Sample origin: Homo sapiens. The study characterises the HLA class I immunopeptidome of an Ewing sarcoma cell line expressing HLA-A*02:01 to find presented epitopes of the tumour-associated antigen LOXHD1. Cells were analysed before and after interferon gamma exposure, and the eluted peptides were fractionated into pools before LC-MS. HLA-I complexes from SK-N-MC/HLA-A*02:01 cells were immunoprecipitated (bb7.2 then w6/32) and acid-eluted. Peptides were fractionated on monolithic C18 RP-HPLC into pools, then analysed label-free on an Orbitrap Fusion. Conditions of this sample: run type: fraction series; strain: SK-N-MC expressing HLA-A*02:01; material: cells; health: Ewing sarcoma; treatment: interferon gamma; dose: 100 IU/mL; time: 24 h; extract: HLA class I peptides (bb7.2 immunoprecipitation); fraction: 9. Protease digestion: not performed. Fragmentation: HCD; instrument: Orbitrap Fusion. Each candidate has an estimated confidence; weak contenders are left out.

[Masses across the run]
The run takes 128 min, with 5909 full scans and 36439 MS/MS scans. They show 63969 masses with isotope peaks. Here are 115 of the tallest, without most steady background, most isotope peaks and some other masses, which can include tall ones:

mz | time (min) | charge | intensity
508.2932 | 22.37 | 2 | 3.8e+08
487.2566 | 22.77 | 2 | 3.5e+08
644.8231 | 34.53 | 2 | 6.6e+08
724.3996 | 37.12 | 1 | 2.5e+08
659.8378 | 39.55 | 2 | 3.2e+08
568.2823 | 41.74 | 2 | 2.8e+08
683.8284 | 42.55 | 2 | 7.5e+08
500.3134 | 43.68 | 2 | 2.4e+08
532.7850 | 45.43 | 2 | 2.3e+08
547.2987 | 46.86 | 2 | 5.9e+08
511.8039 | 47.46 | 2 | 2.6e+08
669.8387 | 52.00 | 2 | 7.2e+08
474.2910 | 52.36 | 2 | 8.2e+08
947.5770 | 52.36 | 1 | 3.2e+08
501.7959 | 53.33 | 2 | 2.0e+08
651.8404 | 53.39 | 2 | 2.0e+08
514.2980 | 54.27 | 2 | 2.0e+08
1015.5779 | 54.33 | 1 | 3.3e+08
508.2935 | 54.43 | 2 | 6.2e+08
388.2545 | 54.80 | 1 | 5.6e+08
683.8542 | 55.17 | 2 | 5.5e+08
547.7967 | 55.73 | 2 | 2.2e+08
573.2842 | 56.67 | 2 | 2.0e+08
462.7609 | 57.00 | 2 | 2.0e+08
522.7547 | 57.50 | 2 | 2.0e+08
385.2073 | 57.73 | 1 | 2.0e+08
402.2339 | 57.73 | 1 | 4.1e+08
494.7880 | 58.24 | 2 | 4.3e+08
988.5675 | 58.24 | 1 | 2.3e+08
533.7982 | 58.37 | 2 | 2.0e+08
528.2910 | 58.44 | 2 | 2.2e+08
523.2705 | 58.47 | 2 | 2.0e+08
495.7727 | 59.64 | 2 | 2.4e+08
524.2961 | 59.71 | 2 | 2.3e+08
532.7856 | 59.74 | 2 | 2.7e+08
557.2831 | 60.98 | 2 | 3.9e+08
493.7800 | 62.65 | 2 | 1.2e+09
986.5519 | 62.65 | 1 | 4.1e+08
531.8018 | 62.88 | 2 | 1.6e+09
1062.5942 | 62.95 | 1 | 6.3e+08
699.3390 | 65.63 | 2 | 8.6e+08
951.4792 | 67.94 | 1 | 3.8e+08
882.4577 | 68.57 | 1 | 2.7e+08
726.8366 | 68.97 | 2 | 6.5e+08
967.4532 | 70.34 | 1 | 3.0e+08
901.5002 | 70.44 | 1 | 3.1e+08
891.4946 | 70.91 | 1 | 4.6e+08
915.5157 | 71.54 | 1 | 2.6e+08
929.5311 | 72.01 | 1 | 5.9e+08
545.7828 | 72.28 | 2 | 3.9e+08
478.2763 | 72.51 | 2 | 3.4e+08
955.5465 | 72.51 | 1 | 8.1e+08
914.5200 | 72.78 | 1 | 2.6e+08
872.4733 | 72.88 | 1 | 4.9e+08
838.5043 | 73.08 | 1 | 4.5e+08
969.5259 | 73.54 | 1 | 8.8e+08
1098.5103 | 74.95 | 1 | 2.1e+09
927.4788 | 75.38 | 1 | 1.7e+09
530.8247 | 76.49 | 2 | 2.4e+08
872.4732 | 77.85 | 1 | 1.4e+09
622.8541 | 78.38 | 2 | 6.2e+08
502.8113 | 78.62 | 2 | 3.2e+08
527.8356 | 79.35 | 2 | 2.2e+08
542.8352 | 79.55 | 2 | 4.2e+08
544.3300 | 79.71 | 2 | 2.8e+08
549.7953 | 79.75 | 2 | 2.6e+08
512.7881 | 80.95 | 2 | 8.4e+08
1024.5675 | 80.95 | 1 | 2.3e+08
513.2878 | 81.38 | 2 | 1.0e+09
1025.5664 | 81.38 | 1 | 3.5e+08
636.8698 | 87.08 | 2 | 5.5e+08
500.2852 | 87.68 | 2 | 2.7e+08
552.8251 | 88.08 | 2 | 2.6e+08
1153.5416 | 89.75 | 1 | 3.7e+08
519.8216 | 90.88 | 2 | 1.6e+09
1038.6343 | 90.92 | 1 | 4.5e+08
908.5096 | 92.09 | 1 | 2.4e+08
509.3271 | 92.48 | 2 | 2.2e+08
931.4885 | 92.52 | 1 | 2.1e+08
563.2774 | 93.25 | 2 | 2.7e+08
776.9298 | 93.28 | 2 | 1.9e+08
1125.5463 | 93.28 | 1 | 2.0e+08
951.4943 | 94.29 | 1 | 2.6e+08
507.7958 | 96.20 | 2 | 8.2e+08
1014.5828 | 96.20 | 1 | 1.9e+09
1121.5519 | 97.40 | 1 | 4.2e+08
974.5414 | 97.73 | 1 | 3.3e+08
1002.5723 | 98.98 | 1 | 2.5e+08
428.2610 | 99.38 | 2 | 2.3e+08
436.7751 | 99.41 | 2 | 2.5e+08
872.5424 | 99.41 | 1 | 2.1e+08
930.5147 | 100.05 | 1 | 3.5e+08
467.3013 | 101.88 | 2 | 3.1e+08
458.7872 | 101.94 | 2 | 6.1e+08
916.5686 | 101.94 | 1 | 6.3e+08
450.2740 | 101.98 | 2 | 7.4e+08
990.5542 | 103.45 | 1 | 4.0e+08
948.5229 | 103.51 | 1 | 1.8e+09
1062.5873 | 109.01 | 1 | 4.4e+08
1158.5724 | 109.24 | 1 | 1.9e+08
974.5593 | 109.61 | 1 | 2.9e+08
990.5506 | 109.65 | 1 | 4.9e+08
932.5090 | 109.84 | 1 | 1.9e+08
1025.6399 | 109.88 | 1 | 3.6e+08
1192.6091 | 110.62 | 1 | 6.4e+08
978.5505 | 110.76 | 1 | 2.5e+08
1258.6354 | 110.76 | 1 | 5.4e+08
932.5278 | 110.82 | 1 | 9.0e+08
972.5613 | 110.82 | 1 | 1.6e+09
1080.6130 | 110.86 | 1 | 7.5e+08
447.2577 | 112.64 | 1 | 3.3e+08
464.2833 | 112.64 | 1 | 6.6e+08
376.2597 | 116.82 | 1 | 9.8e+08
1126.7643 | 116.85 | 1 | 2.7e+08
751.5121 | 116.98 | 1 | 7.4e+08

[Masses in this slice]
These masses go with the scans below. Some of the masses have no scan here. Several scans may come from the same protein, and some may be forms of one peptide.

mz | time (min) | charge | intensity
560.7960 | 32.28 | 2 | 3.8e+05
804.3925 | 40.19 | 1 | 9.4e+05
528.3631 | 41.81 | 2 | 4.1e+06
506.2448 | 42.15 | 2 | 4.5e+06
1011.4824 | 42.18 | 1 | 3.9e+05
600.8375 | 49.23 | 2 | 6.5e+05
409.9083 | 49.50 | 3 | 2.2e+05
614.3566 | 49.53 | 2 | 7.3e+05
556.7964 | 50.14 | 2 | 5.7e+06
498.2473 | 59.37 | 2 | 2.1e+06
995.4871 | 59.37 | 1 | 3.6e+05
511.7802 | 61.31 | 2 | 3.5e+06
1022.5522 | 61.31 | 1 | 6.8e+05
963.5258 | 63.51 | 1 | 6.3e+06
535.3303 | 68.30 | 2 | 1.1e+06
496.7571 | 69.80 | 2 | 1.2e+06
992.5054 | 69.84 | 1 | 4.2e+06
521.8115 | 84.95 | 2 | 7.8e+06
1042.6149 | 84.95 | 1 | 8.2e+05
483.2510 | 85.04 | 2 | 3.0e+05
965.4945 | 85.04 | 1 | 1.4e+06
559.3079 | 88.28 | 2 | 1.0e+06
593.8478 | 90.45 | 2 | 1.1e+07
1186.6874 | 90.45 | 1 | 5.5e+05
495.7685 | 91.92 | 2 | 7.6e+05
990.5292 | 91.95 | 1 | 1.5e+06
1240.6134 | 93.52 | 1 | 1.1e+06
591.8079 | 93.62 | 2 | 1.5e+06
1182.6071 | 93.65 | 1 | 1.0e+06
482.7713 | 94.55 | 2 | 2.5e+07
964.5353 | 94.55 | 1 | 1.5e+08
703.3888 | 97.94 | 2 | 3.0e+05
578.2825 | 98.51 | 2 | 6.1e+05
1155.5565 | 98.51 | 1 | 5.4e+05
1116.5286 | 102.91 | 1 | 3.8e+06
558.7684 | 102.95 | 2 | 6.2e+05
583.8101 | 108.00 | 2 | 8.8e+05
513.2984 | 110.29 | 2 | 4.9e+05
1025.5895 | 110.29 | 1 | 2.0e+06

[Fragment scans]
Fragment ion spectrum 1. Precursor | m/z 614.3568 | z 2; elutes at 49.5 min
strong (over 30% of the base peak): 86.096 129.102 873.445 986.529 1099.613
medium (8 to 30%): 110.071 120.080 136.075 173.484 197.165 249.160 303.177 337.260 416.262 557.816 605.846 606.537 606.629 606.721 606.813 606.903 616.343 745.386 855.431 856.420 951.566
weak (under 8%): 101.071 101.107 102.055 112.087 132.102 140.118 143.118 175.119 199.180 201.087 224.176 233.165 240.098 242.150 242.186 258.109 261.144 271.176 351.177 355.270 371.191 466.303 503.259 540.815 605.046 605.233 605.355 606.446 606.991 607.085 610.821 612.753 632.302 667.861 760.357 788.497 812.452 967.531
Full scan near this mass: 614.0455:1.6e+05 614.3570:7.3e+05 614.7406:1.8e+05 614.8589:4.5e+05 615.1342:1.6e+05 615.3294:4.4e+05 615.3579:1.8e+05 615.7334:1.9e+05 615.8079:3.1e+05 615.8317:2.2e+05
Fragment assignments: 86.096 imm(L/I), 101.071 imm(Q), 101.107 a1, 102.055 imm(E), 112.087 imm(R-NH3), 132.102 y1, 201.087 EA internal, 224.176 b2-H2O, 240.098 QE-H2O internal, 242.150 LQ internal, 242.186 b2, 258.109 QE internal, 271.176 y2-NH3, 337.260 b3-H2O, 355.270 b3, 371.191 LQE internal, 416.262 y3, 466.303 b4-NH3, 605.355 precursor-H2O^2, 605.846 precursor-NH3^2, 616.343 y5, 745.386 y6, 812.452 b7, 855.431 y7-H2O, 856.420 y7-NH3, 873.445 y7, 986.529 y8, 1099.613 y9
Candidates: {"KLLQEAEQRL": "confident"}
Source protein: Conserved oligomeric Golgi complex subunit 4 (COG4, Q9H9E3)

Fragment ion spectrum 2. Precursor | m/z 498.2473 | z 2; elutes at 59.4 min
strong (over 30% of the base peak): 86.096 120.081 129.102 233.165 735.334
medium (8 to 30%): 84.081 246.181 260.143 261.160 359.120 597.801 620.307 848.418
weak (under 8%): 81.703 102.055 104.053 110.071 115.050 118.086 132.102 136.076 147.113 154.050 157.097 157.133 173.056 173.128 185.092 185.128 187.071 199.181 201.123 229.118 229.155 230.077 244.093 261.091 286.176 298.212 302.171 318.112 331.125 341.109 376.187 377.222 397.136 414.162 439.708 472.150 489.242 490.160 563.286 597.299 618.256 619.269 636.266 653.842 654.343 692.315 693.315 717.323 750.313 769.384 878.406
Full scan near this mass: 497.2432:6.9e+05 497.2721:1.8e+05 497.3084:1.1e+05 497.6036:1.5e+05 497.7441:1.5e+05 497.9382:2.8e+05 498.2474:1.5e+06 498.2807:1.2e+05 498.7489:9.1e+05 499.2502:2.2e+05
Fragment assignments: 84.081 imm(K-NH3), 86.096 imm(L/I), 102.055 imm(E), 104.053 imm(M), 115.050 GG internal, 118.086 y1, 120.081 imm(F), 173.056 DG internal, 187.071 GE internal, 201.123 LD-CO internal, 229.118 LD internal, 229.155 y2-NH3, 230.077 DGG internal, 233.165 a2, 244.093 GGE internal, 246.181 y2, 260.143 MK internal, 261.091 EM internal, 261.160 b2, 318.112 GEM internal, 359.120 DGGE internal, 376.187 b3, 377.222 y3, 439.708 b8^2, 489.242 precursor-H2O^2, 563.286 y5, 619.269 b6, 620.307 y6, 717.323 y7-H2O, 735.334 y7, 750.313 b7, 848.418 y8, 878.406 b8
Candidates: {"FLDGGEMKV": "confident"}
Source protein: Dual specificity tyrosine-phosphorylation-regulated kinase 3 (DYRK3, O43781)

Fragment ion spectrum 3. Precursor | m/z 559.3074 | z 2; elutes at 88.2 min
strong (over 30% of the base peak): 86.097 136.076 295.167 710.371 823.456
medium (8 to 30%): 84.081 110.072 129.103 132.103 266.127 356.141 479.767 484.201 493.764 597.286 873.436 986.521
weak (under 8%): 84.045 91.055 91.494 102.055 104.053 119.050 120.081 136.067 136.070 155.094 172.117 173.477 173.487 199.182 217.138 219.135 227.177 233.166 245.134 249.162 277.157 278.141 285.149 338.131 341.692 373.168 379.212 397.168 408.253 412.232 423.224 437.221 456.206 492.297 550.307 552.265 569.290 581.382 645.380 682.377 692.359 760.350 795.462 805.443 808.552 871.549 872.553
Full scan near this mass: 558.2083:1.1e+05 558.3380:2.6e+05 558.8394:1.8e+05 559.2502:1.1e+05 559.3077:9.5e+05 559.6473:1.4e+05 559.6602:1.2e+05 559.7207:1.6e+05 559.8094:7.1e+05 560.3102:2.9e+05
Fragment assignments: 84.045 imm(Q-NH3), 86.097 imm(L/I), 104.053 imm(M), 110.072 imm(H), 132.103 y1, 136.076 imm(Y), 199.182 IL-CO internal, 227.177 IL internal, 266.127 HQ internal, 277.157 y2-H2O, 295.167 y2, 338.131 b3-H2O, 356.141 b3, 379.212 HQI internal, 397.168 MHQ internal, 408.253 y3, 412.232 b7^2, 456.206 a4, 484.201 b4, 492.297 HQIL internal, 493.764 b8^2, 550.307 precursor-H2O^2, 569.290 a5, 597.286 b5, 682.377 a6, 692.359 b6-H2O, 710.371 b6, 795.462 a7, 805.443 b7-H2O, 823.456 b7, 986.521 b8
Candidates: {"SMHQILLYL": "confident"}
Source protein: Ribonuclease 3 (DROSHA, Q9NRR4)

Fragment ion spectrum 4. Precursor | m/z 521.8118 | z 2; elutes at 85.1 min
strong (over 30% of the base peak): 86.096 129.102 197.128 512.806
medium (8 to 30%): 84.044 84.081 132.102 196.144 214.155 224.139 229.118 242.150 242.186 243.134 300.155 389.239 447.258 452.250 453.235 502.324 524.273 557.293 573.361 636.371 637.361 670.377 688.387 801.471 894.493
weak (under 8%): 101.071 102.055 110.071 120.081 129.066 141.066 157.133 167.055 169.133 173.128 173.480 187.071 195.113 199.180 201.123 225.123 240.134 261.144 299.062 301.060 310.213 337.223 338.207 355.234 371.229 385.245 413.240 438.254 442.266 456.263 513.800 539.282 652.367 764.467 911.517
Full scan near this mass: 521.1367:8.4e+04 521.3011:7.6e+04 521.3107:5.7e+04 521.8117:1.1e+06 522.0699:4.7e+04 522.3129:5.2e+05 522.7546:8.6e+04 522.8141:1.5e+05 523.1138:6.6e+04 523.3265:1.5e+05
Fragment assignments: 84.044 imm(E-H2O), 84.081 imm(K-NH3), 86.096 imm(L/I), 101.071 a1, 102.055 imm(E), 132.102 y1, 187.071 DA internal, 201.123 ID-CO internal, 214.155 a2, 224.139 b2-H2O, 225.123 b2-NH3, 229.118 ID internal, 242.150 b2, 242.186 LK internal, 243.134 y2-H2O, 261.144 y2, 300.155 IDA internal, 337.223 b3-H2O, 338.207 b3-NH3, 355.234 b3, 371.229 y3-H2O, 389.239 y3, 413.240 LIDA internal, 442.266 ALKE internal, 447.258 b8-H2O^2, 452.250 b4-H2O, 453.235 b4-NH3, 456.263 b8^2, 502.324 y4, 512.806 precursor-H2O^2, 524.273 b5-NH3, 573.361 y5, 636.371 b6-H2O, 637.361 b6-NH3, 670.377 y6-H2O, 688.387 y6, 764.467 b7-H2O, 801.471 y7, 894.493 b8-NH3, 911.517 b8
Candidates: {"QLIDALKEL": "confident"}
Source protein: BBSome complex member BBS7 (BBS7, Q8IWZ6)

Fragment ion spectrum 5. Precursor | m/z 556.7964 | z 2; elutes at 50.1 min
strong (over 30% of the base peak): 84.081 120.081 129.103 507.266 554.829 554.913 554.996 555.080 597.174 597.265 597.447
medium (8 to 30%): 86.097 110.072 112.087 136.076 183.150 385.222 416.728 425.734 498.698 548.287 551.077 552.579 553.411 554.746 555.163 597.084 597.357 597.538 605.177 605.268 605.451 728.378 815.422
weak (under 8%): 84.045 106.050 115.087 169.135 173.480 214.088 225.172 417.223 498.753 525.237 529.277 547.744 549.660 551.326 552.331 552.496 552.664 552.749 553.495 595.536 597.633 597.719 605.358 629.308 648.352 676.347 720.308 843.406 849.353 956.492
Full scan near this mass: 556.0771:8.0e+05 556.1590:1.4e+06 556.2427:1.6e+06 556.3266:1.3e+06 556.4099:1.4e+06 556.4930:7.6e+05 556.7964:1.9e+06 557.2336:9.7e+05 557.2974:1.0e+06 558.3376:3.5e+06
Fragment assignments: nothing assigned
Candidates: unassigned

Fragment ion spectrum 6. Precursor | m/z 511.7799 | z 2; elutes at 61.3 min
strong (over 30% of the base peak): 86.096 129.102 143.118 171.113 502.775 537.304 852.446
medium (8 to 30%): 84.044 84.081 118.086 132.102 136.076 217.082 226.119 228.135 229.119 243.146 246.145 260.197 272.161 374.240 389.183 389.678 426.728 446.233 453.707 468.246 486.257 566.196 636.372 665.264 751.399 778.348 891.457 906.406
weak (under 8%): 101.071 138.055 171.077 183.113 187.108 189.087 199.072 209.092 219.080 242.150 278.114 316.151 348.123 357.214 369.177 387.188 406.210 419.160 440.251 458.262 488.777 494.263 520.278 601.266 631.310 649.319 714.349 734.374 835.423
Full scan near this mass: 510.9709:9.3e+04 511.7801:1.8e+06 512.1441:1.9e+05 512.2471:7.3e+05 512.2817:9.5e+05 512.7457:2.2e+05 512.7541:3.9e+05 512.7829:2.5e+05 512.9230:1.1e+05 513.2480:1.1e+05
Fragment assignments: 84.081 imm(K-NH3), 86.096 imm(L/I), 132.102 y1, 136.076 imm(Y), 143.118 a2, 171.113 b2, 189.087 TD-CO internal, 199.072 TD-H2O internal, 217.082 TD internal, 243.146 NK internal, 260.197 y2, 272.161 b3, 278.114 YN internal, 316.151 TDV internal, 357.214 y3-NH3, 369.177 b4-H2O, 374.240 y3, 387.188 b4, 406.210 YNK internal, 426.728 y7^2, 446.233 b8^2, 458.262 a5, 468.246 b5-H2O, 486.257 b5, 502.775 precursor-H2O^2, 520.278 y4-NH3, 537.304 y4, 631.310 b6-H2O, 636.372 y5, 649.319 b6, 734.374 y6-NH3, 751.399 y6, 835.423 y7-NH3, 852.446 y7, 891.457 b8
Candidates: {"GLTDVYNKI": "confident"}
Source protein: Acetyl-CoA acetyltransferase, mitochondrial (ACAT1, P24752)

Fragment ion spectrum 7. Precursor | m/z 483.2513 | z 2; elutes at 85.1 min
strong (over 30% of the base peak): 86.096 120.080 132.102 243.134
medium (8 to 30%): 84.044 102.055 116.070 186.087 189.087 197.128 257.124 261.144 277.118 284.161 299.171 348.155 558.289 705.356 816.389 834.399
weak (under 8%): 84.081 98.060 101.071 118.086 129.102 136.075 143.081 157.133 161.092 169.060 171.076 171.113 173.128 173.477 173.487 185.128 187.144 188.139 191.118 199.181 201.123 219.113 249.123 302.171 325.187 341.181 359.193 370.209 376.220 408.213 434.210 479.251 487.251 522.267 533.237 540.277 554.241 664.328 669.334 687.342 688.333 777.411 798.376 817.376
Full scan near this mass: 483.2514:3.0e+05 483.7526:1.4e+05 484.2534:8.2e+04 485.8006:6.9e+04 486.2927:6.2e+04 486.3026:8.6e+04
Fragment assignments: 84.044 imm(E-H2O), 86.096 imm(L/I), 101.071 imm(Q), 102.055 imm(E), 120.080 imm(F), 132.102 y1, 161.092 a2, 171.076 b2-H2O, 171.113 IG internal, 186.087 GQ internal, 189.087 b2, 191.118 AF-CO internal, 219.113 AF internal, 243.134 y2-H2O, 249.123 FE-CO internal, 257.124 GQA internal, 261.144 y2, 277.118 FE internal, 284.161 b3-H2O, 299.171 IGQ internal, 302.171 b3, 341.181 b4-H2O, 348.155 AFE internal, 359.193 b4, 370.209 IGQA internal, 408.213 y3, 479.251 y4, 487.251 b5, 540.277 b6-H2O, 558.289 b6, 664.328 y6, 687.342 b7-H2O, 688.333 b7-NH3, 705.356 b7, 777.411 y7, 816.389 b8-H2O, 817.376 b8-NH3, 834.399 b8
Candidates: {"STIGQAFEL": "confident"}
Source protein: SHC-transforming protein 1 (SHC1, P29353) (or a close relative)

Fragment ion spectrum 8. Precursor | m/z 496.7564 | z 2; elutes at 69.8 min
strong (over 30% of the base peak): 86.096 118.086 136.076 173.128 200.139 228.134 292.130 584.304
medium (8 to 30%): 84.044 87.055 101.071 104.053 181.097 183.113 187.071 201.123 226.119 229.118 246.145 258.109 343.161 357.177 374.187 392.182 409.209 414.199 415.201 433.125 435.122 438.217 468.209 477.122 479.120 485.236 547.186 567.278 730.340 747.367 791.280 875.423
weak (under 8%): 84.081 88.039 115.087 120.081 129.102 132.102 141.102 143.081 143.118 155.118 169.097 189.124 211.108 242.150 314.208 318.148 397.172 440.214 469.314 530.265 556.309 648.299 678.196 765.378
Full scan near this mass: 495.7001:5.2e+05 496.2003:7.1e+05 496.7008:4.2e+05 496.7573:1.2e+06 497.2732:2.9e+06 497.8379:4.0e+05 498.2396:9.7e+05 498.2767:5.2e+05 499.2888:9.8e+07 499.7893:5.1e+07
Fragment assignments: 84.044 imm(Q-NH3), 86.096 imm(L/I), 87.055 a1, 88.039 imm(D), 101.071 imm(Q), 115.087 AA-CO internal, 118.086 y1, 136.076 imm(Y), 143.081 AA internal, 187.071 DA internal, 200.139 a2, 211.108 b2-NH3, 228.134 b2, 229.118 y2-NH3, 242.150 AAV internal, 246.145 y2, 258.109 DAA internal, 292.130 YQ internal, 343.161 b3, 357.177 DAAV internal, 392.182 y3-NH3, 397.172 b4-NH3, 409.209 y3, 414.199 b4, 468.209 b5-NH3, 485.236 b5, 556.309 a6, 567.278 b6-NH3, 584.304 b6, 730.340 b7-NH3, 747.367 b7, 765.378 y7, 875.423 b8
Candidates: {"NLDAAVYQV": "confident"}
Source protein: CMP-sialic acid transporter (SLC35A1, P78382)

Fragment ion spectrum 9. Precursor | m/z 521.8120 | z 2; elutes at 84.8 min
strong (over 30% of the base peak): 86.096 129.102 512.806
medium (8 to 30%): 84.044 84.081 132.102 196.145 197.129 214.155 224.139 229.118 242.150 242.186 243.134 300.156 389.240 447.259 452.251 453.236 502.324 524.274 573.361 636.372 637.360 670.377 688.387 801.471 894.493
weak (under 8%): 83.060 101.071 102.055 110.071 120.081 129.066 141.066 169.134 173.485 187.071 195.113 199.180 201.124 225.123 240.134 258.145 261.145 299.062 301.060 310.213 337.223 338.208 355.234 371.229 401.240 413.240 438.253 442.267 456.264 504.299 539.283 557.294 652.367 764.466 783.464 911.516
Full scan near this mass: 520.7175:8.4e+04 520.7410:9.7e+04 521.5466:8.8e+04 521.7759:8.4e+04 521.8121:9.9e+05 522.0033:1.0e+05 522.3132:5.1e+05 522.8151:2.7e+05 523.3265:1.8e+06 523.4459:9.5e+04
Same precursor as scan 4 and at about the same time. Recurring here: that scan's b8^2, y1, y2, y3, y4, y5, y6 and y7.
Fragment assignments: 84.044 imm(E-H2O), 84.081 imm(K-NH3), 86.096 imm(L/I), 101.071 a1, 102.055 imm(E), 132.102 y1, 187.071 DA internal, 201.124 ID-CO internal, 214.155 a2, 224.139 b2-H2O, 225.123 b2-NH3, 229.118 ID internal, 240.134 KE-H2O internal, 242.150 b2, 242.186 LK internal, 243.134 y2-H2O, 258.145 KE internal, 261.145 y2, 300.156 IDA internal, 337.223 b3-H2O, 338.208 b3-NH3, 355.234 b3, 371.229 y3-H2O, 389.240 y3, 401.240 y7^2, 413.240 LIDA internal, 442.267 ALKE internal, 447.259 b8-H2O^2, 452.251 b4-H2O, 453.236 b4-NH3, 456.264 b8^2, 502.324 y4, 512.806 precursor-H2O^2, 524.274 b5-NH3, 573.361 y5, 636.372 b6-H2O, 637.360 b6-NH3, 670.377 y6-H2O, 688.387 y6, 764.466 b7-H2O, 783.464 y7-H2O, 801.471 y7, 894.493 b8-NH3, 911.516 b8
Candidates: {"QLIDALKEL": "confident"}
Source protein: BBSome complex member BBS7 (BBS7, Q8IWZ6)

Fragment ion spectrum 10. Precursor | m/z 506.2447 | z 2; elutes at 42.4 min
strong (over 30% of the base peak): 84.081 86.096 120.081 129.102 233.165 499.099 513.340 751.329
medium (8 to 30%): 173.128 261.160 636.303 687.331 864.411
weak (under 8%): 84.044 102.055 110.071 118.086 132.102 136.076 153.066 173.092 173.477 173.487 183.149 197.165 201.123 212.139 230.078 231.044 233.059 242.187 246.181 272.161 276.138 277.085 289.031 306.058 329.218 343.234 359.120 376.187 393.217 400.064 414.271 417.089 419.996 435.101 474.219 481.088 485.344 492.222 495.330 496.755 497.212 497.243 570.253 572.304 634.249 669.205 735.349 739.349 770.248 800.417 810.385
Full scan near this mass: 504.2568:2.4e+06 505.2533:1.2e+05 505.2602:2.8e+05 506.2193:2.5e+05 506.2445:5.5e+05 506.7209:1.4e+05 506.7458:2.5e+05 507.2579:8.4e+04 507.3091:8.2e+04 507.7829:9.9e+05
Against scan 2, this peptide measures about 15.99 Da heavier. Shared peaks include that scan's b2, b3, y1 and y2. Shifted by that mass: that scan's y3 to 393.217, y6 to 636.303, y7 to 751.329, y8 to 864.411.
Fragment assignments: 84.044 imm(E-H2O), 84.081 imm(K-NH3), 86.096 imm(L/I), 102.055 imm(E), 118.086 y1, 120.081 imm(F), 230.078 DGG internal, 233.165 a2, 246.181 y2, 261.160 b2, 276.138 M[Oxidation]K internal, 277.085 EM[Oxidation] internal, 329.218 y3-CH4SO, 359.120 DGGE internal, 376.187 b3, 393.217 y3, 497.243 precursor-H2O^2, 572.304 y6-CH4SO, 636.303 y6, 687.331 y7-CH4SO, 751.329 y7, 800.417 y8-CH4SO, 864.411 y8
Candidates: {"FLDGGEM[Oxidation]KV": "confident"}
Source protein: Dual specificity tyrosine-phosphorylation-regulated kinase 3 (DYRK3, O43781)

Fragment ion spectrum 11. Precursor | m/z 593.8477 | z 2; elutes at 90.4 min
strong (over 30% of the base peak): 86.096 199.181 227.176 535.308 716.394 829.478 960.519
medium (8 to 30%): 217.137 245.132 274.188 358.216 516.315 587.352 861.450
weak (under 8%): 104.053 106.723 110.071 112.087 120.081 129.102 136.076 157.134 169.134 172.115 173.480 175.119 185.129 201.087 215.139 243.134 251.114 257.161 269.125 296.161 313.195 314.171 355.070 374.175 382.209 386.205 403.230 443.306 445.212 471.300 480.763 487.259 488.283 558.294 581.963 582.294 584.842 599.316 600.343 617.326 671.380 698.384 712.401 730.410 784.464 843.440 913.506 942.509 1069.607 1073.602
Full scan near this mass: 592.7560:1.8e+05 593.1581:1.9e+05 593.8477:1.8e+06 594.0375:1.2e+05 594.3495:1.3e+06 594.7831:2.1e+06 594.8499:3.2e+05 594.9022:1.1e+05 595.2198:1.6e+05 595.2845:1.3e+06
Fragment assignments: 86.096 imm(L/I), 104.053 imm(M), 112.087 imm(R-NH3), 157.134 AL-CO internal, 185.129 AL internal, 199.181 a2, 201.087 EA internal, 215.139 LE-CO internal, 217.137 IM-CO internal, 227.176 b2, 243.134 LE internal, 245.132 IM internal, 257.161 y2-NH3, 274.188 y2, 296.161 LEA-H2O internal, 314.171 LEA internal, 358.216 b3, 374.175 MLE internal, 386.205 y3-NH3, 403.230 y3, 443.306 a4, 445.212 MLEA internal, 471.300 b4, 480.763 y8^2, 487.259 IMLE internal, 516.315 y4, 535.308 b9^2, 584.842 precursor-H2O^2, 587.352 y5, 600.343 b5, 671.380 b6, 698.384 y6-H2O, 716.394 y6, 784.464 b7, 829.478 y7, 913.506 b8, 942.509 y8-H2O, 960.519 y8, 1069.607 b9, 1073.602 y9
Candidates: {"IIMLEALERV": "confident"}
Source protein: Putative small nuclear ribonucleoprotein G-like protein 15 (SNRPGP15, A8MWD9) (or a close relative)

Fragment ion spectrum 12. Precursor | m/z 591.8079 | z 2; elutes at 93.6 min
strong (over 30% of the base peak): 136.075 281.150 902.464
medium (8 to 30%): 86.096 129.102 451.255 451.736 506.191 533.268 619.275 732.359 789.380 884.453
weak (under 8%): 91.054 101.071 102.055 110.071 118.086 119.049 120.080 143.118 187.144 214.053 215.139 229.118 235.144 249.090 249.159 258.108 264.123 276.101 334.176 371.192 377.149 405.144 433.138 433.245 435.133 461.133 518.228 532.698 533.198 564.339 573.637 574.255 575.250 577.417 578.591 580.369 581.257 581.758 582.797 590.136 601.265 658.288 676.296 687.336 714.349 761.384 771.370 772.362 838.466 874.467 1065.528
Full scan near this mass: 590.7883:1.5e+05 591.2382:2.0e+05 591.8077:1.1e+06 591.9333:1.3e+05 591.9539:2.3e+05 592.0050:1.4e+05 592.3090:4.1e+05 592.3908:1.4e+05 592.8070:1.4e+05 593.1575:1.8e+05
Fragment assignments: 86.096 imm(L/I), 101.071 imm(Q), 102.055 imm(E), 118.086 y1, 136.075 imm(Y), 249.090 b2, 258.108 QE internal, 276.101 M[Oxidation]Q internal, 281.150 y2, 334.176 GLY internal, 371.192 QEL internal, 377.149 b3, 405.144 M[Oxidation]QE internal, 433.245 y4-H2O, 451.255 y4, 506.191 b4, 518.228 M[Oxidation]QEL internal, 564.339 y5, 582.797 precursor-H2O^2, 601.265 b5-H2O, 619.275 b5, 714.349 b6-H2O, 732.359 b6, 761.384 a7, 771.370 b7-H2O, 789.380 b7, 838.466 b8-CH4SO, 874.467 a8, 884.453 b8-H2O, 902.464 b8, 1065.528 b9
Candidates: {"TM[Oxidation]QELIGLYV": "confident"}
Source protein: Conserved oligomeric Golgi complex subunit 4 (COG4, Q9H9E3)

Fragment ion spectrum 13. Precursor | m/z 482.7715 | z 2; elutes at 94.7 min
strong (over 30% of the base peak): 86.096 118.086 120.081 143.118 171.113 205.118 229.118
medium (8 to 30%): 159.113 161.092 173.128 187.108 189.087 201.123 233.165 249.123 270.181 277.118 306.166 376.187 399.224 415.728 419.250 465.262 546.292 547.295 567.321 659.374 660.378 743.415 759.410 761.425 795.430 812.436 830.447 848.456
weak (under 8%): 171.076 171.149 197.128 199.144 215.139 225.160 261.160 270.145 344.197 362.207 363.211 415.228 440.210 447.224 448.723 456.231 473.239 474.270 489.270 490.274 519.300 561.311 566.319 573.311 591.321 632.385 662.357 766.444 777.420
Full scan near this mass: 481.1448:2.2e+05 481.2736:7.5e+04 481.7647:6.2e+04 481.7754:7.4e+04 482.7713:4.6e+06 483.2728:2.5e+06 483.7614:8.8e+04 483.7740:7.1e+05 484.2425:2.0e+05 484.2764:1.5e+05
Fragment assignments: 86.096 imm(L/I), 118.086 y1, 120.081 imm(F), 143.118 a2, 161.092 TS-CO internal, 171.076 TS-H2O internal, 171.113 b2, 171.149 VV-CO internal, 187.108 y2-H2O, 189.087 TS internal, 197.128 LT-H2O internal, 199.144 VV internal, 201.123 VE-CO internal, 205.118 y2, 215.139 LT internal, 229.118 VE internal, 233.165 FL-CO internal, 249.123 EF-CO internal, 261.160 FL internal, 270.181 b3, 277.118 EF internal, 306.166 y3, 344.197 FLT-H2O internal, 362.207 FLT internal, 376.187 VEF internal, 399.224 b4, 419.250 y4, 489.270 VEFL internal, 546.292 b5, 566.319 y5, 659.374 b6
Candidates: {"AVVEFLTSV": "confident"}
Source protein: Ribonuclease 3 (DROSHA, Q9NRR4)

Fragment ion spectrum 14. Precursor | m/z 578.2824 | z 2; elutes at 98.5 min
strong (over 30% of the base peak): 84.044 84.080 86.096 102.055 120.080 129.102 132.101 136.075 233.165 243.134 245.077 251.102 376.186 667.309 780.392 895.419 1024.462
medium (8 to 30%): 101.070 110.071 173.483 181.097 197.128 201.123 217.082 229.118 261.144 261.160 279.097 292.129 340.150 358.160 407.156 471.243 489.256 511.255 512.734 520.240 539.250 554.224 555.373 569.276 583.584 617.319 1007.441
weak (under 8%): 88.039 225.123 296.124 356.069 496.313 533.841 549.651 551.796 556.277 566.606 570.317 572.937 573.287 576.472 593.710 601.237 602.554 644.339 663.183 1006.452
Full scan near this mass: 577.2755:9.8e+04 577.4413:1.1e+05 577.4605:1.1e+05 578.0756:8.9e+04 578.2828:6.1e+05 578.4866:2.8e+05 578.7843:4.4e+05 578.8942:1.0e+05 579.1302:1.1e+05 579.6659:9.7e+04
Fragment assignments: 84.044 imm(E-H2O), 86.096 imm(L/I), 88.039 imm(D), 101.070 imm(Q), 102.055 imm(E), 120.080 imm(F), 132.101 y1, 136.075 imm(Y), 201.123 LD-CO internal, 217.082 DE-CO internal, 229.118 LD internal, 233.165 a2, 243.134 y2-H2O, 245.077 DE internal, 251.102 DY-CO internal, 261.144 y2, 261.160 b2, 279.097 DY internal, 292.129 YQ internal, 358.160 y3-H2O, 376.186 b3, 407.156 DYQ internal, 471.243 y4-H2O, 489.256 y4, 511.255 a4, 520.240 LDYQ internal, 539.250 b4, 569.276 precursor-H2O^2, 617.319 y5, 667.309 b5, 780.392 b6, 895.419 b7, 1006.452 b8-H2O, 1007.441 b8-NH3, 1024.462 b8
Candidates: {"FLDYQLDEL": "confident"}
Source protein: Probable helicase senataxin (SETX, Q7Z333)

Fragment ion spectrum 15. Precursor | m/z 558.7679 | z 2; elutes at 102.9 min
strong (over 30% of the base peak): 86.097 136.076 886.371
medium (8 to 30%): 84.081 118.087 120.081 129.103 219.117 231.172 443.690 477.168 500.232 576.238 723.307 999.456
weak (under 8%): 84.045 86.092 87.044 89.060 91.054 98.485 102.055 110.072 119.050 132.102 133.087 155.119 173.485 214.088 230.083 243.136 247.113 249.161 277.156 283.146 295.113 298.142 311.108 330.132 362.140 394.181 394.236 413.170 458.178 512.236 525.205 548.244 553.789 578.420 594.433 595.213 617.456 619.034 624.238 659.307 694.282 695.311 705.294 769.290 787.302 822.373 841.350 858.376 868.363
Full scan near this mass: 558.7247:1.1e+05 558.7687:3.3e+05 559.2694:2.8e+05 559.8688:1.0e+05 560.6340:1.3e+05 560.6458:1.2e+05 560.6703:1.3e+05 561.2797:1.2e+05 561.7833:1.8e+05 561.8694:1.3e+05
Fragment assignments: 86.097 imm(L/I), 118.087 y1, 120.081 imm(F), 136.076 imm(Y), 219.117 a2, 231.172 y2, 247.113 b2, 249.161 YI-CO internal, 277.156 YI internal, 298.142 b3-CH4SO, 330.132 VDD internal, 362.140 b3, 394.236 y3, 413.170 b4-CH4SO, 477.168 b4, 512.236 b5-CH4SO, 548.244 a5, 576.238 b5, 659.307 b6-CH4SO, 695.311 a6, 705.294 b6-H2O, 723.307 b6, 822.373 b7-CH4SO, 858.376 a7, 868.363 b7-H2O, 886.371 b7, 999.456 b8
Candidates: {"M[Oxidation]VDDVFYIV": "confident"}
Source protein: Conserved oligomeric Golgi complex subunit 4 (COG4, Q9H9E3)

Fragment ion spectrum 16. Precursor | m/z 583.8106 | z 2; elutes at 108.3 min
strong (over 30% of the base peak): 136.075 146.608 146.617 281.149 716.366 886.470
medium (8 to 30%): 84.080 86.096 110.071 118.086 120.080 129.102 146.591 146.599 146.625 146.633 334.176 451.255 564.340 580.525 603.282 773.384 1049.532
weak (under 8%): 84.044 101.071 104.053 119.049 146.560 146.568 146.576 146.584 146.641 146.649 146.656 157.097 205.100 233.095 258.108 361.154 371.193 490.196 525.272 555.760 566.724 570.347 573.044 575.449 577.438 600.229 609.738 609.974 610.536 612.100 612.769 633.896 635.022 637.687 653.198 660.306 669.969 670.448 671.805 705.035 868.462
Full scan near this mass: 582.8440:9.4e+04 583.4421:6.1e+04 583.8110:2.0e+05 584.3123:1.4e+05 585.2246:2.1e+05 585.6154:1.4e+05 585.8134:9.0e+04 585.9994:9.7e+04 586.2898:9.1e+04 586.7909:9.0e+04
Relative to scan 12, the neutral mass is about 15.99 Da lighter. Recurring here: scan 12's y1, y2, y4 and y5. Shifted by that mass: scan 12's b2 to 233.095, b3 to 361.154, b4 to 490.196, b5 to 603.282, b6 to 716.366.
Fragment assignments: 84.044 imm(E-H2O), 86.096 imm(L/I), 101.071 imm(Q), 104.053 imm(M), 118.086 y1, 136.075 imm(Y), 205.100 a2, 233.095 b2, 258.108 QE internal, 281.149 y2, 334.176 GLY internal, 361.154 b3, 371.193 QEL internal, 451.255 y4, 490.196 b4, 564.340 y5, 603.282 b5, 716.366 b6, 773.384 b7, 868.462 b8-H2O, 886.470 b8, 1049.532 b9
Candidates: {"TMQELIGLYV": "confident"}
Source protein: Conserved oligomeric Golgi complex subunit 4 (COG4, Q9H9E3)

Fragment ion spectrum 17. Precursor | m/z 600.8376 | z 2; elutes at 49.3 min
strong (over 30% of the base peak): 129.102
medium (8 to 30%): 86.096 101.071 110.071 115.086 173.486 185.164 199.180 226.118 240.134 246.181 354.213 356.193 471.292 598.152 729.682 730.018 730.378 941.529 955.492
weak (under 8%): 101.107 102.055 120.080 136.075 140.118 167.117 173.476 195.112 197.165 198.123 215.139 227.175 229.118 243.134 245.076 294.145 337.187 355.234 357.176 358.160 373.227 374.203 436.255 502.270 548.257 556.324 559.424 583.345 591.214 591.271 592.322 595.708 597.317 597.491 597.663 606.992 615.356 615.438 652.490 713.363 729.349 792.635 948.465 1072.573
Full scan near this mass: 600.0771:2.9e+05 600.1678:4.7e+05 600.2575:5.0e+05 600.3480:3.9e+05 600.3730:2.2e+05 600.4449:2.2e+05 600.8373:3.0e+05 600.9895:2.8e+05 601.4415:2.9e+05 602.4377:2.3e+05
Fragment assignments: 86.096 imm(L/I), 101.071 imm(Q), 101.107 a1, 102.055 imm(E), 246.181 y2, 354.213 PQK internal, 358.160 EID internal, 373.227 b3, 471.292 y4, 502.270 b4, 592.322 precursor-NH3^2, 615.356 b5, 730.378 b6, 941.529 y8, 955.492 b8, 1072.573 y9
Candidates: {"KMLEIDPQKV": "confident"}
Source protein: Acetyl-CoA acetyltransferase, mitochondrial (ACAT1, P24752)

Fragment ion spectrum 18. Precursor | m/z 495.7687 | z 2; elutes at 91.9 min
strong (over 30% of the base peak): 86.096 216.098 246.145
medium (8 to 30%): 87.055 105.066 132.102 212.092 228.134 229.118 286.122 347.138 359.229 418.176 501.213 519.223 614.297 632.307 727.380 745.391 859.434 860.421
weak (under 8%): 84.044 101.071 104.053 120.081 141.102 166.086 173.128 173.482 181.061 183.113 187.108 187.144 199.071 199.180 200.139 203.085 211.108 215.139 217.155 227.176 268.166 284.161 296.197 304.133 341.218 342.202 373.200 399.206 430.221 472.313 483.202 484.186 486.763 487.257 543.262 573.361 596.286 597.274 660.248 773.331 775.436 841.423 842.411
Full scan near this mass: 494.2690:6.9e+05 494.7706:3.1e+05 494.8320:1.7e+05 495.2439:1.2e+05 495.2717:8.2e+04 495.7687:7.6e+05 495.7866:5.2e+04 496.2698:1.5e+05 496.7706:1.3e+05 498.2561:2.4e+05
Fragment assignments: 84.044 imm(Q-NH3), 86.096 imm(L/I), 87.055 imm(N), 101.071 imm(Q), 104.053 imm(M), 132.102 y1, 187.144 TI-CO internal, 199.071 b2-NH3, 199.180 IL-CO internal, 203.085 MA internal, 215.139 TI internal, 216.098 b2, 227.176 IL internal, 228.134 y2-H2O, 229.118 y2-NH3, 246.145 y2, 286.122 MAT-H2O internal, 304.133 MAT internal, 341.218 y3-H2O, 342.202 y3-NH3, 347.138 b3, 359.229 y3, 418.176 b4, 472.313 y4, 486.763 precursor-H2O^2, 487.257 precursor-NH3^2, 501.213 b5-H2O, 519.223 b5, 573.361 y5, 614.297 b6-H2O, 632.307 b6, 727.380 b7-H2O, 745.391 b7, 775.436 y7, 841.423 b8-H2O, 842.411 b8-NH3, 859.434 b8
Candidates: {"SQMATILNL": "confident"}
Source protein: Conserved oligomeric Golgi complex subunit 4 (COG4, Q9H9E3)

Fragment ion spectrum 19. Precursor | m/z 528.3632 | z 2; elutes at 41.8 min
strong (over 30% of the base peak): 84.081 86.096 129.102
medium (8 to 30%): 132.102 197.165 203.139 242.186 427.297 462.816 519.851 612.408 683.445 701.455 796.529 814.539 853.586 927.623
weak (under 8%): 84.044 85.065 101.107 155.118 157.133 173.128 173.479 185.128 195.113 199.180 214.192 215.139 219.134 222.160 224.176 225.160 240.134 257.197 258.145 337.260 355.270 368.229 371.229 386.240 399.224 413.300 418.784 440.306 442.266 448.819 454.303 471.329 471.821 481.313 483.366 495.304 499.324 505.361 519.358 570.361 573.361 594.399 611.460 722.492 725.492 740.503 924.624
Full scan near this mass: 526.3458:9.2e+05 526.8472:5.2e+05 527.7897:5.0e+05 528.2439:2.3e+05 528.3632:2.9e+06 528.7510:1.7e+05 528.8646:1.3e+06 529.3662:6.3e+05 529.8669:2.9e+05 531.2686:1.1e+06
Fragment assignments: 84.044 imm(E-H2O), 84.081 imm(K-NH3), 86.096 imm(L/I), 101.107 a1, 132.102 y1, 185.128 y2-H2O, 203.139 y2, 214.192 a2, 224.176 b2-H2O, 225.160 b2-NH3, 240.134 KE-H2O internal, 242.186 b2, 257.197 KK internal, 258.145 KE internal, 337.260 b3-H2O, 355.270 b3, 368.229 KKE-H2O internal, 371.229 KEI internal, 386.240 KKE internal, 418.784 b7-NH3^2, 427.297 b7^2, 442.266 KEIA internal, 454.303 b8-NH3^2, 462.816 b8^2, 483.366 b4, 499.324 LKKE internal, 519.358 precursor-H2O^2, 519.851 precursor-NH3^2, 573.361 y5, 611.460 b5, 683.445 y6-H2O, 701.455 y6, 722.492 b6-H2O, 740.503 b6, 796.529 y7-H2O, 814.539 y7, 853.586 b7, 924.624 b8, 927.623 y8
Candidates: {"KLLKKEIAL": "confident"}
Source protein: Bromodomain-containing protein 1 (BRD1, O95696)

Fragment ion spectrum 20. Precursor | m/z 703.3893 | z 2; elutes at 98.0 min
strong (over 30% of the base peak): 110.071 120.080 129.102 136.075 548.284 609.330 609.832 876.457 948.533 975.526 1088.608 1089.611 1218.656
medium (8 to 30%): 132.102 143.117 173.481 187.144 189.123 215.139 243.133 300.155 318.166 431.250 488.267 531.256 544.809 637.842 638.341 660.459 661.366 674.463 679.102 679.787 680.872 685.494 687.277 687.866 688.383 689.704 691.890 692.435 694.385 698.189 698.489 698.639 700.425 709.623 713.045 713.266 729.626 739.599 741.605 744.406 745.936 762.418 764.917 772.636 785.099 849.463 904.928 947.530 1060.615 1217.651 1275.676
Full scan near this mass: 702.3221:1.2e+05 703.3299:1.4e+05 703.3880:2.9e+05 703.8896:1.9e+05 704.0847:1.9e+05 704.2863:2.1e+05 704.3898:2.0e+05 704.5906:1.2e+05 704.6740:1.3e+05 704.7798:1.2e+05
Fragment assignments: 132.102 y1, 136.075 imm(Y), 187.144 IT-CO internal, 189.123 y2, 215.139 IT internal, 243.133 LE internal, 300.155 y3-H2O, 318.166 y3, 431.250 y4, 488.267 b8^2, 531.256 b4-NH3, 544.809 b9^2, 548.284 b4, 609.330 b10^2, 637.842 b11^2, 638.341 b11^2 13C, 661.366 b5, 694.385 precursor-H2O^2, 744.406 b6-H2O, 762.418 b6, 876.457 b7, 947.530 a8, 975.526 b8, 1060.615 a9, 1088.608 b9, 1089.611 b9 13C, 1217.651 b10, 1218.656 b10 13C
Candidates: {"RIYDITNVLEGI": "confident"}
Source protein: Transcription factor E2F3 (E2F3, O00716) (or a close relative)

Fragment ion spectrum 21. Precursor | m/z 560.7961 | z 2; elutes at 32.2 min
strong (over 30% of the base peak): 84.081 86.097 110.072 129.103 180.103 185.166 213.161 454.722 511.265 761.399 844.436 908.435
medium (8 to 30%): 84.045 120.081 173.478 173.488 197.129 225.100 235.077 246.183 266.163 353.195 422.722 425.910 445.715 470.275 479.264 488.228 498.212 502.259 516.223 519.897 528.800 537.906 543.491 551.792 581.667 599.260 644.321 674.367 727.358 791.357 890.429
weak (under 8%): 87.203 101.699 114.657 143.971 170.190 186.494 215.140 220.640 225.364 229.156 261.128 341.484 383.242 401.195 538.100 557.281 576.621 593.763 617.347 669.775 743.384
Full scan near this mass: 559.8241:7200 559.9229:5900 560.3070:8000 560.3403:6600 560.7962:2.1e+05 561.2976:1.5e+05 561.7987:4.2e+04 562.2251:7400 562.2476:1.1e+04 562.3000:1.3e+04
Fragment assignments: 84.081 imm(K-NH3), 86.097 imm(L/I), 110.072 imm(H), 120.081 imm(F), 185.166 a2, 213.161 b2, 225.100 SH internal, 229.156 y2-NH3, 235.077 M[Oxidation]S internal, 246.183 y2, 261.128 LM[Oxidation] internal, 266.163 HK internal, 353.195 SHK internal, 383.242 y3, 422.722 y8-CH4SO^2, 445.715 y8-H2O^2, 454.722 y8^2, 470.275 y4, 479.264 y9-CH4SO^2, 502.259 b9^2, 511.265 y9^2, 528.800 precursor-CH4SO^2, 551.792 precursor-H2O^2, 617.347 y5, 674.367 y6, 743.384 y7-H2O, 761.399 y7, 844.436 y8-CH4SO, 890.429 y8-H2O, 908.435 y8
Candidates: {"VLM[Oxidation]SGFSHKV": "confident"}
Source protein: AMP deaminase 2 (AMPD2, Q01433)

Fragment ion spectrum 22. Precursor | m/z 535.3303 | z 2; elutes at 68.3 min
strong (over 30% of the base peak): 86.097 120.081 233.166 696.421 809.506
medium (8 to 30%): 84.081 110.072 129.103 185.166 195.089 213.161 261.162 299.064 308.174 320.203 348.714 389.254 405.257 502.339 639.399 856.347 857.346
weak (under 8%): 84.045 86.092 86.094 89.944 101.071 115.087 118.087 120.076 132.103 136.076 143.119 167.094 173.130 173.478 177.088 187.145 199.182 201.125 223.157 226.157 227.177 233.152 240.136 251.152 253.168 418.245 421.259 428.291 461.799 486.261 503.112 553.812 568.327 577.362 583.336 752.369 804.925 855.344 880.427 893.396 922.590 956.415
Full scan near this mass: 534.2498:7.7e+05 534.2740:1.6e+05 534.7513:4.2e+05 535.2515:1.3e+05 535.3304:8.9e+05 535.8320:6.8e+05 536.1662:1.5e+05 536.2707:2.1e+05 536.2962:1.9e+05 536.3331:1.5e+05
Fragment assignments: 86.097 imm(L/I), 110.072 imm(H), 120.081 imm(F), 132.103 y1, 167.094 GH-CO internal, 195.089 GH internal, 199.182 IL-CO internal, 223.157 HL-CO internal, 227.177 IL internal, 233.152 y2, 233.166 a2, 251.152 HL internal, 261.162 b2, 308.174 LGH internal, 320.203 y5^2, 348.714 y6^2, 389.254 y3, 405.257 y7^2, 421.259 ILGH internal, 461.799 y8^2, 502.339 y4, 568.327 b5, 639.399 y5, 696.421 y6, 809.506 y7, 922.590 y8
Candidates: {"FILGHLRTL": "confident"}
Source protein: Probable helicase senataxin (SETX, Q7Z333)

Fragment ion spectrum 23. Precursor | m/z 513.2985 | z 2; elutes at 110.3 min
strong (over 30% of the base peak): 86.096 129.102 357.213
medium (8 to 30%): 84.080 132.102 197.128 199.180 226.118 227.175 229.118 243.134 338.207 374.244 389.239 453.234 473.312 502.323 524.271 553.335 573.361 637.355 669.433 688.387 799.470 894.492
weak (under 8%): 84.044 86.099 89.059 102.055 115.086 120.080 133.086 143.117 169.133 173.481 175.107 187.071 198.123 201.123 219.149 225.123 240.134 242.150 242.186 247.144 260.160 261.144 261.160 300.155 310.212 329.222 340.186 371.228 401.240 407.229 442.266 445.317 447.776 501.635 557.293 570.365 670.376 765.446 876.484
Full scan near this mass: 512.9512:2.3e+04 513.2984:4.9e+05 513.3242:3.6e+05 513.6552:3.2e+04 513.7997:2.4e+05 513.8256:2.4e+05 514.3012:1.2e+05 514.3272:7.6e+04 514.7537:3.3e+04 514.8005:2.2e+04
Compared with scan 4, this peptide measures about 17.03 Da lighter. Recurring here: that scan's y1, y2, y3, y4, y5 and y6. Moved by the same mass: that scan's b2 to 225.123, b3 to 338.207, b8 to 894.492.
Fragment assignments: 84.044 a1, 84.080 imm(K-NH3), 86.096 imm(L/I), 102.055 imm(E), 132.102 y1, 187.071 DA internal, 197.128 a2, 201.123 ID-CO internal, 225.123 b2, 229.118 ID internal, 242.186 LK internal, 243.134 y2-H2O, 261.144 y2, 300.155 IDA internal, 310.212 a3, 338.207 b3, 371.228 y3-H2O, 389.239 y3, 401.240 y7^2, 442.266 ALKE internal, 453.234 b4, 502.323 y4, 524.271 b5, 573.361 y5, 637.355 b6, 670.376 y6-H2O, 688.387 y6, 765.446 b7, 876.484 b8-H2O, 894.492 b8
Candidates: {"[Gln->pyro-Glu]-QLIDALKEL": "confident"}
Source protein: BBSome complex member BBS7 (BBS7, Q8IWZ6)
Probable co-eluting peptide: IIFVPVPQL, 2+, precursor 513.32. Ions: 227.175 b2, 260.160 y2, 357.213 y3, 374.244 b3, 473.312 b4, 553.335 y5, 570.365 b5, 669.433 b6, 799.470 y7

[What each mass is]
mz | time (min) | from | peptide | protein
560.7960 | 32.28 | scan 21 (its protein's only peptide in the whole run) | VLM[Oxidation]SGFSHKV | AMPD2 (rests on one peptide)
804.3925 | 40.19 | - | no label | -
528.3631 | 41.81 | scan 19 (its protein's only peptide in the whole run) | KLLKKEIAL | BRD1 (rests on one peptide)
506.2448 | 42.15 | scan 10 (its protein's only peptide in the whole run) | FLDGGEM[Oxidation]KV | DYRK3 (rests on one peptide)
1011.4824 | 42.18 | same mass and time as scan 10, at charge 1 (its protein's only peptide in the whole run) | FLDGGEM[Oxidation]KV | DYRK3 (rests on one peptide)
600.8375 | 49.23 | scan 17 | KMLEIDPQKV | ACAT1
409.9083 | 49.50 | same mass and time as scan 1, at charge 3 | KLLQEAEQRL | COG4
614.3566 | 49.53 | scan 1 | KLLQEAEQRL | COG4
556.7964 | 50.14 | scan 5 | no label | -
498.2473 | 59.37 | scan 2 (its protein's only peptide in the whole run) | FLDGGEMKV | DYRK3 (rests on one peptide)
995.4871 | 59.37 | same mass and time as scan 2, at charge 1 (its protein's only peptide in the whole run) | FLDGGEMKV | DYRK3 (rests on one peptide)
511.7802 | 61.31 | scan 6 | GLTDVYNKI | ACAT1
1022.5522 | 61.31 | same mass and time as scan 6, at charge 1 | GLTDVYNKI | ACAT1
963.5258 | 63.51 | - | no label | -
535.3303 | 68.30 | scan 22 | FILGHLRTL | SETX
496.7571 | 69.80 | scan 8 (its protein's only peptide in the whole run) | NLDAAVYQV | SLC35A1 (rests on one peptide)
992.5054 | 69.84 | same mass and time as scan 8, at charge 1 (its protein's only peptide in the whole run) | NLDAAVYQV | SLC35A1 (rests on one peptide)
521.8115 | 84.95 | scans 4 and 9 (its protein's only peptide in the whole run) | QLIDALKEL | BBS7 (rests on one peptide)
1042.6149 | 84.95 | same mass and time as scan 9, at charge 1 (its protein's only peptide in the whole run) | QLIDALKEL | BBS7 (rests on one peptide)
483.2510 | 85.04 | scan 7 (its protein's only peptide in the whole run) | STIGQAFEL | SHC1 (or a close relative) (rests on one peptide)
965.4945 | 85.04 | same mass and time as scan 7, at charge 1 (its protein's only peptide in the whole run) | STIGQAFEL | SHC1 (or a close relative) (rests on one peptide)
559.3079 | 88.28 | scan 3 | SMHQILLYL | DROSHA
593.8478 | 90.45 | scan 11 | IIMLEALERV | SNRPGP15 (or a close relative)
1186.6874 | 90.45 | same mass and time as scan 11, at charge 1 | IIMLEALERV | SNRPGP15 (or a close relative)
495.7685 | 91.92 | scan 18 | SQMATILNL | COG4
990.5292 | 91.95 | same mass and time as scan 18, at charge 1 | SQMATILNL | COG4
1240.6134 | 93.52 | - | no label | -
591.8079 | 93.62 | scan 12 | TM[Oxidation]QELIGLYV | COG4
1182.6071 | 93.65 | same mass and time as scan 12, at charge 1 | TM[Oxidation]QELIGLYV | COG4
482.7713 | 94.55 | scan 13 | AVVEFLTSV | DROSHA
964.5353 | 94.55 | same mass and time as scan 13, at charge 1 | AVVEFLTSV | DROSHA
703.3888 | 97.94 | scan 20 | RIYDITNVLEGI | E2F3 (or a close relative)
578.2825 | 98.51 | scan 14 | FLDYQLDEL | SETX
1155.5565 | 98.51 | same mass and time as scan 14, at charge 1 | FLDYQLDEL | SETX
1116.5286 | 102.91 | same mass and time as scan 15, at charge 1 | M[Oxidation]VDDVFYIV | COG4
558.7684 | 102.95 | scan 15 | M[Oxidation]VDDVFYIV | COG4
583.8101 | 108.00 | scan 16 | TMQELIGLYV | COG4
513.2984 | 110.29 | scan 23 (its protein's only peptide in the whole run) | [Gln->pyro-Glu]-QLIDALKEL | BBS7 (rests on one peptide)
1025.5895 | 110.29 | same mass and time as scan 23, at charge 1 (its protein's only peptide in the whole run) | [Gln->pyro-Glu]-QLIDALKEL | BBS7 (rests on one peptide)

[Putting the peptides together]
- Scans 1, 12, 15, 16 and 18: 4 peptides of Conserved oligomeric Golgi complex subunit 4 (COG4, Q9H9E3). These scans cover residues 186-195, 412-421, 450-458 and 731-739 of its 785 residues.
- Scans 3 and 13: 2 peptides of Ribonuclease 3 (DROSHA, Q9NRR4). These scans cover residues 698-706 and 974-982 of its 1374 residues.
- Scans 6 and 17: 2 peptides of Acetyl-CoA acetyltransferase, mitochondrial (ACAT1, P24752). These scans cover residues 183-191 and 365-374 of its 427 residues.
- Scans 14 and 22: 2 peptides of Probable helicase senataxin (SETX, Q7Z333). These scans cover residues 2086-2094 and 2420-2428 of its 2677 residues.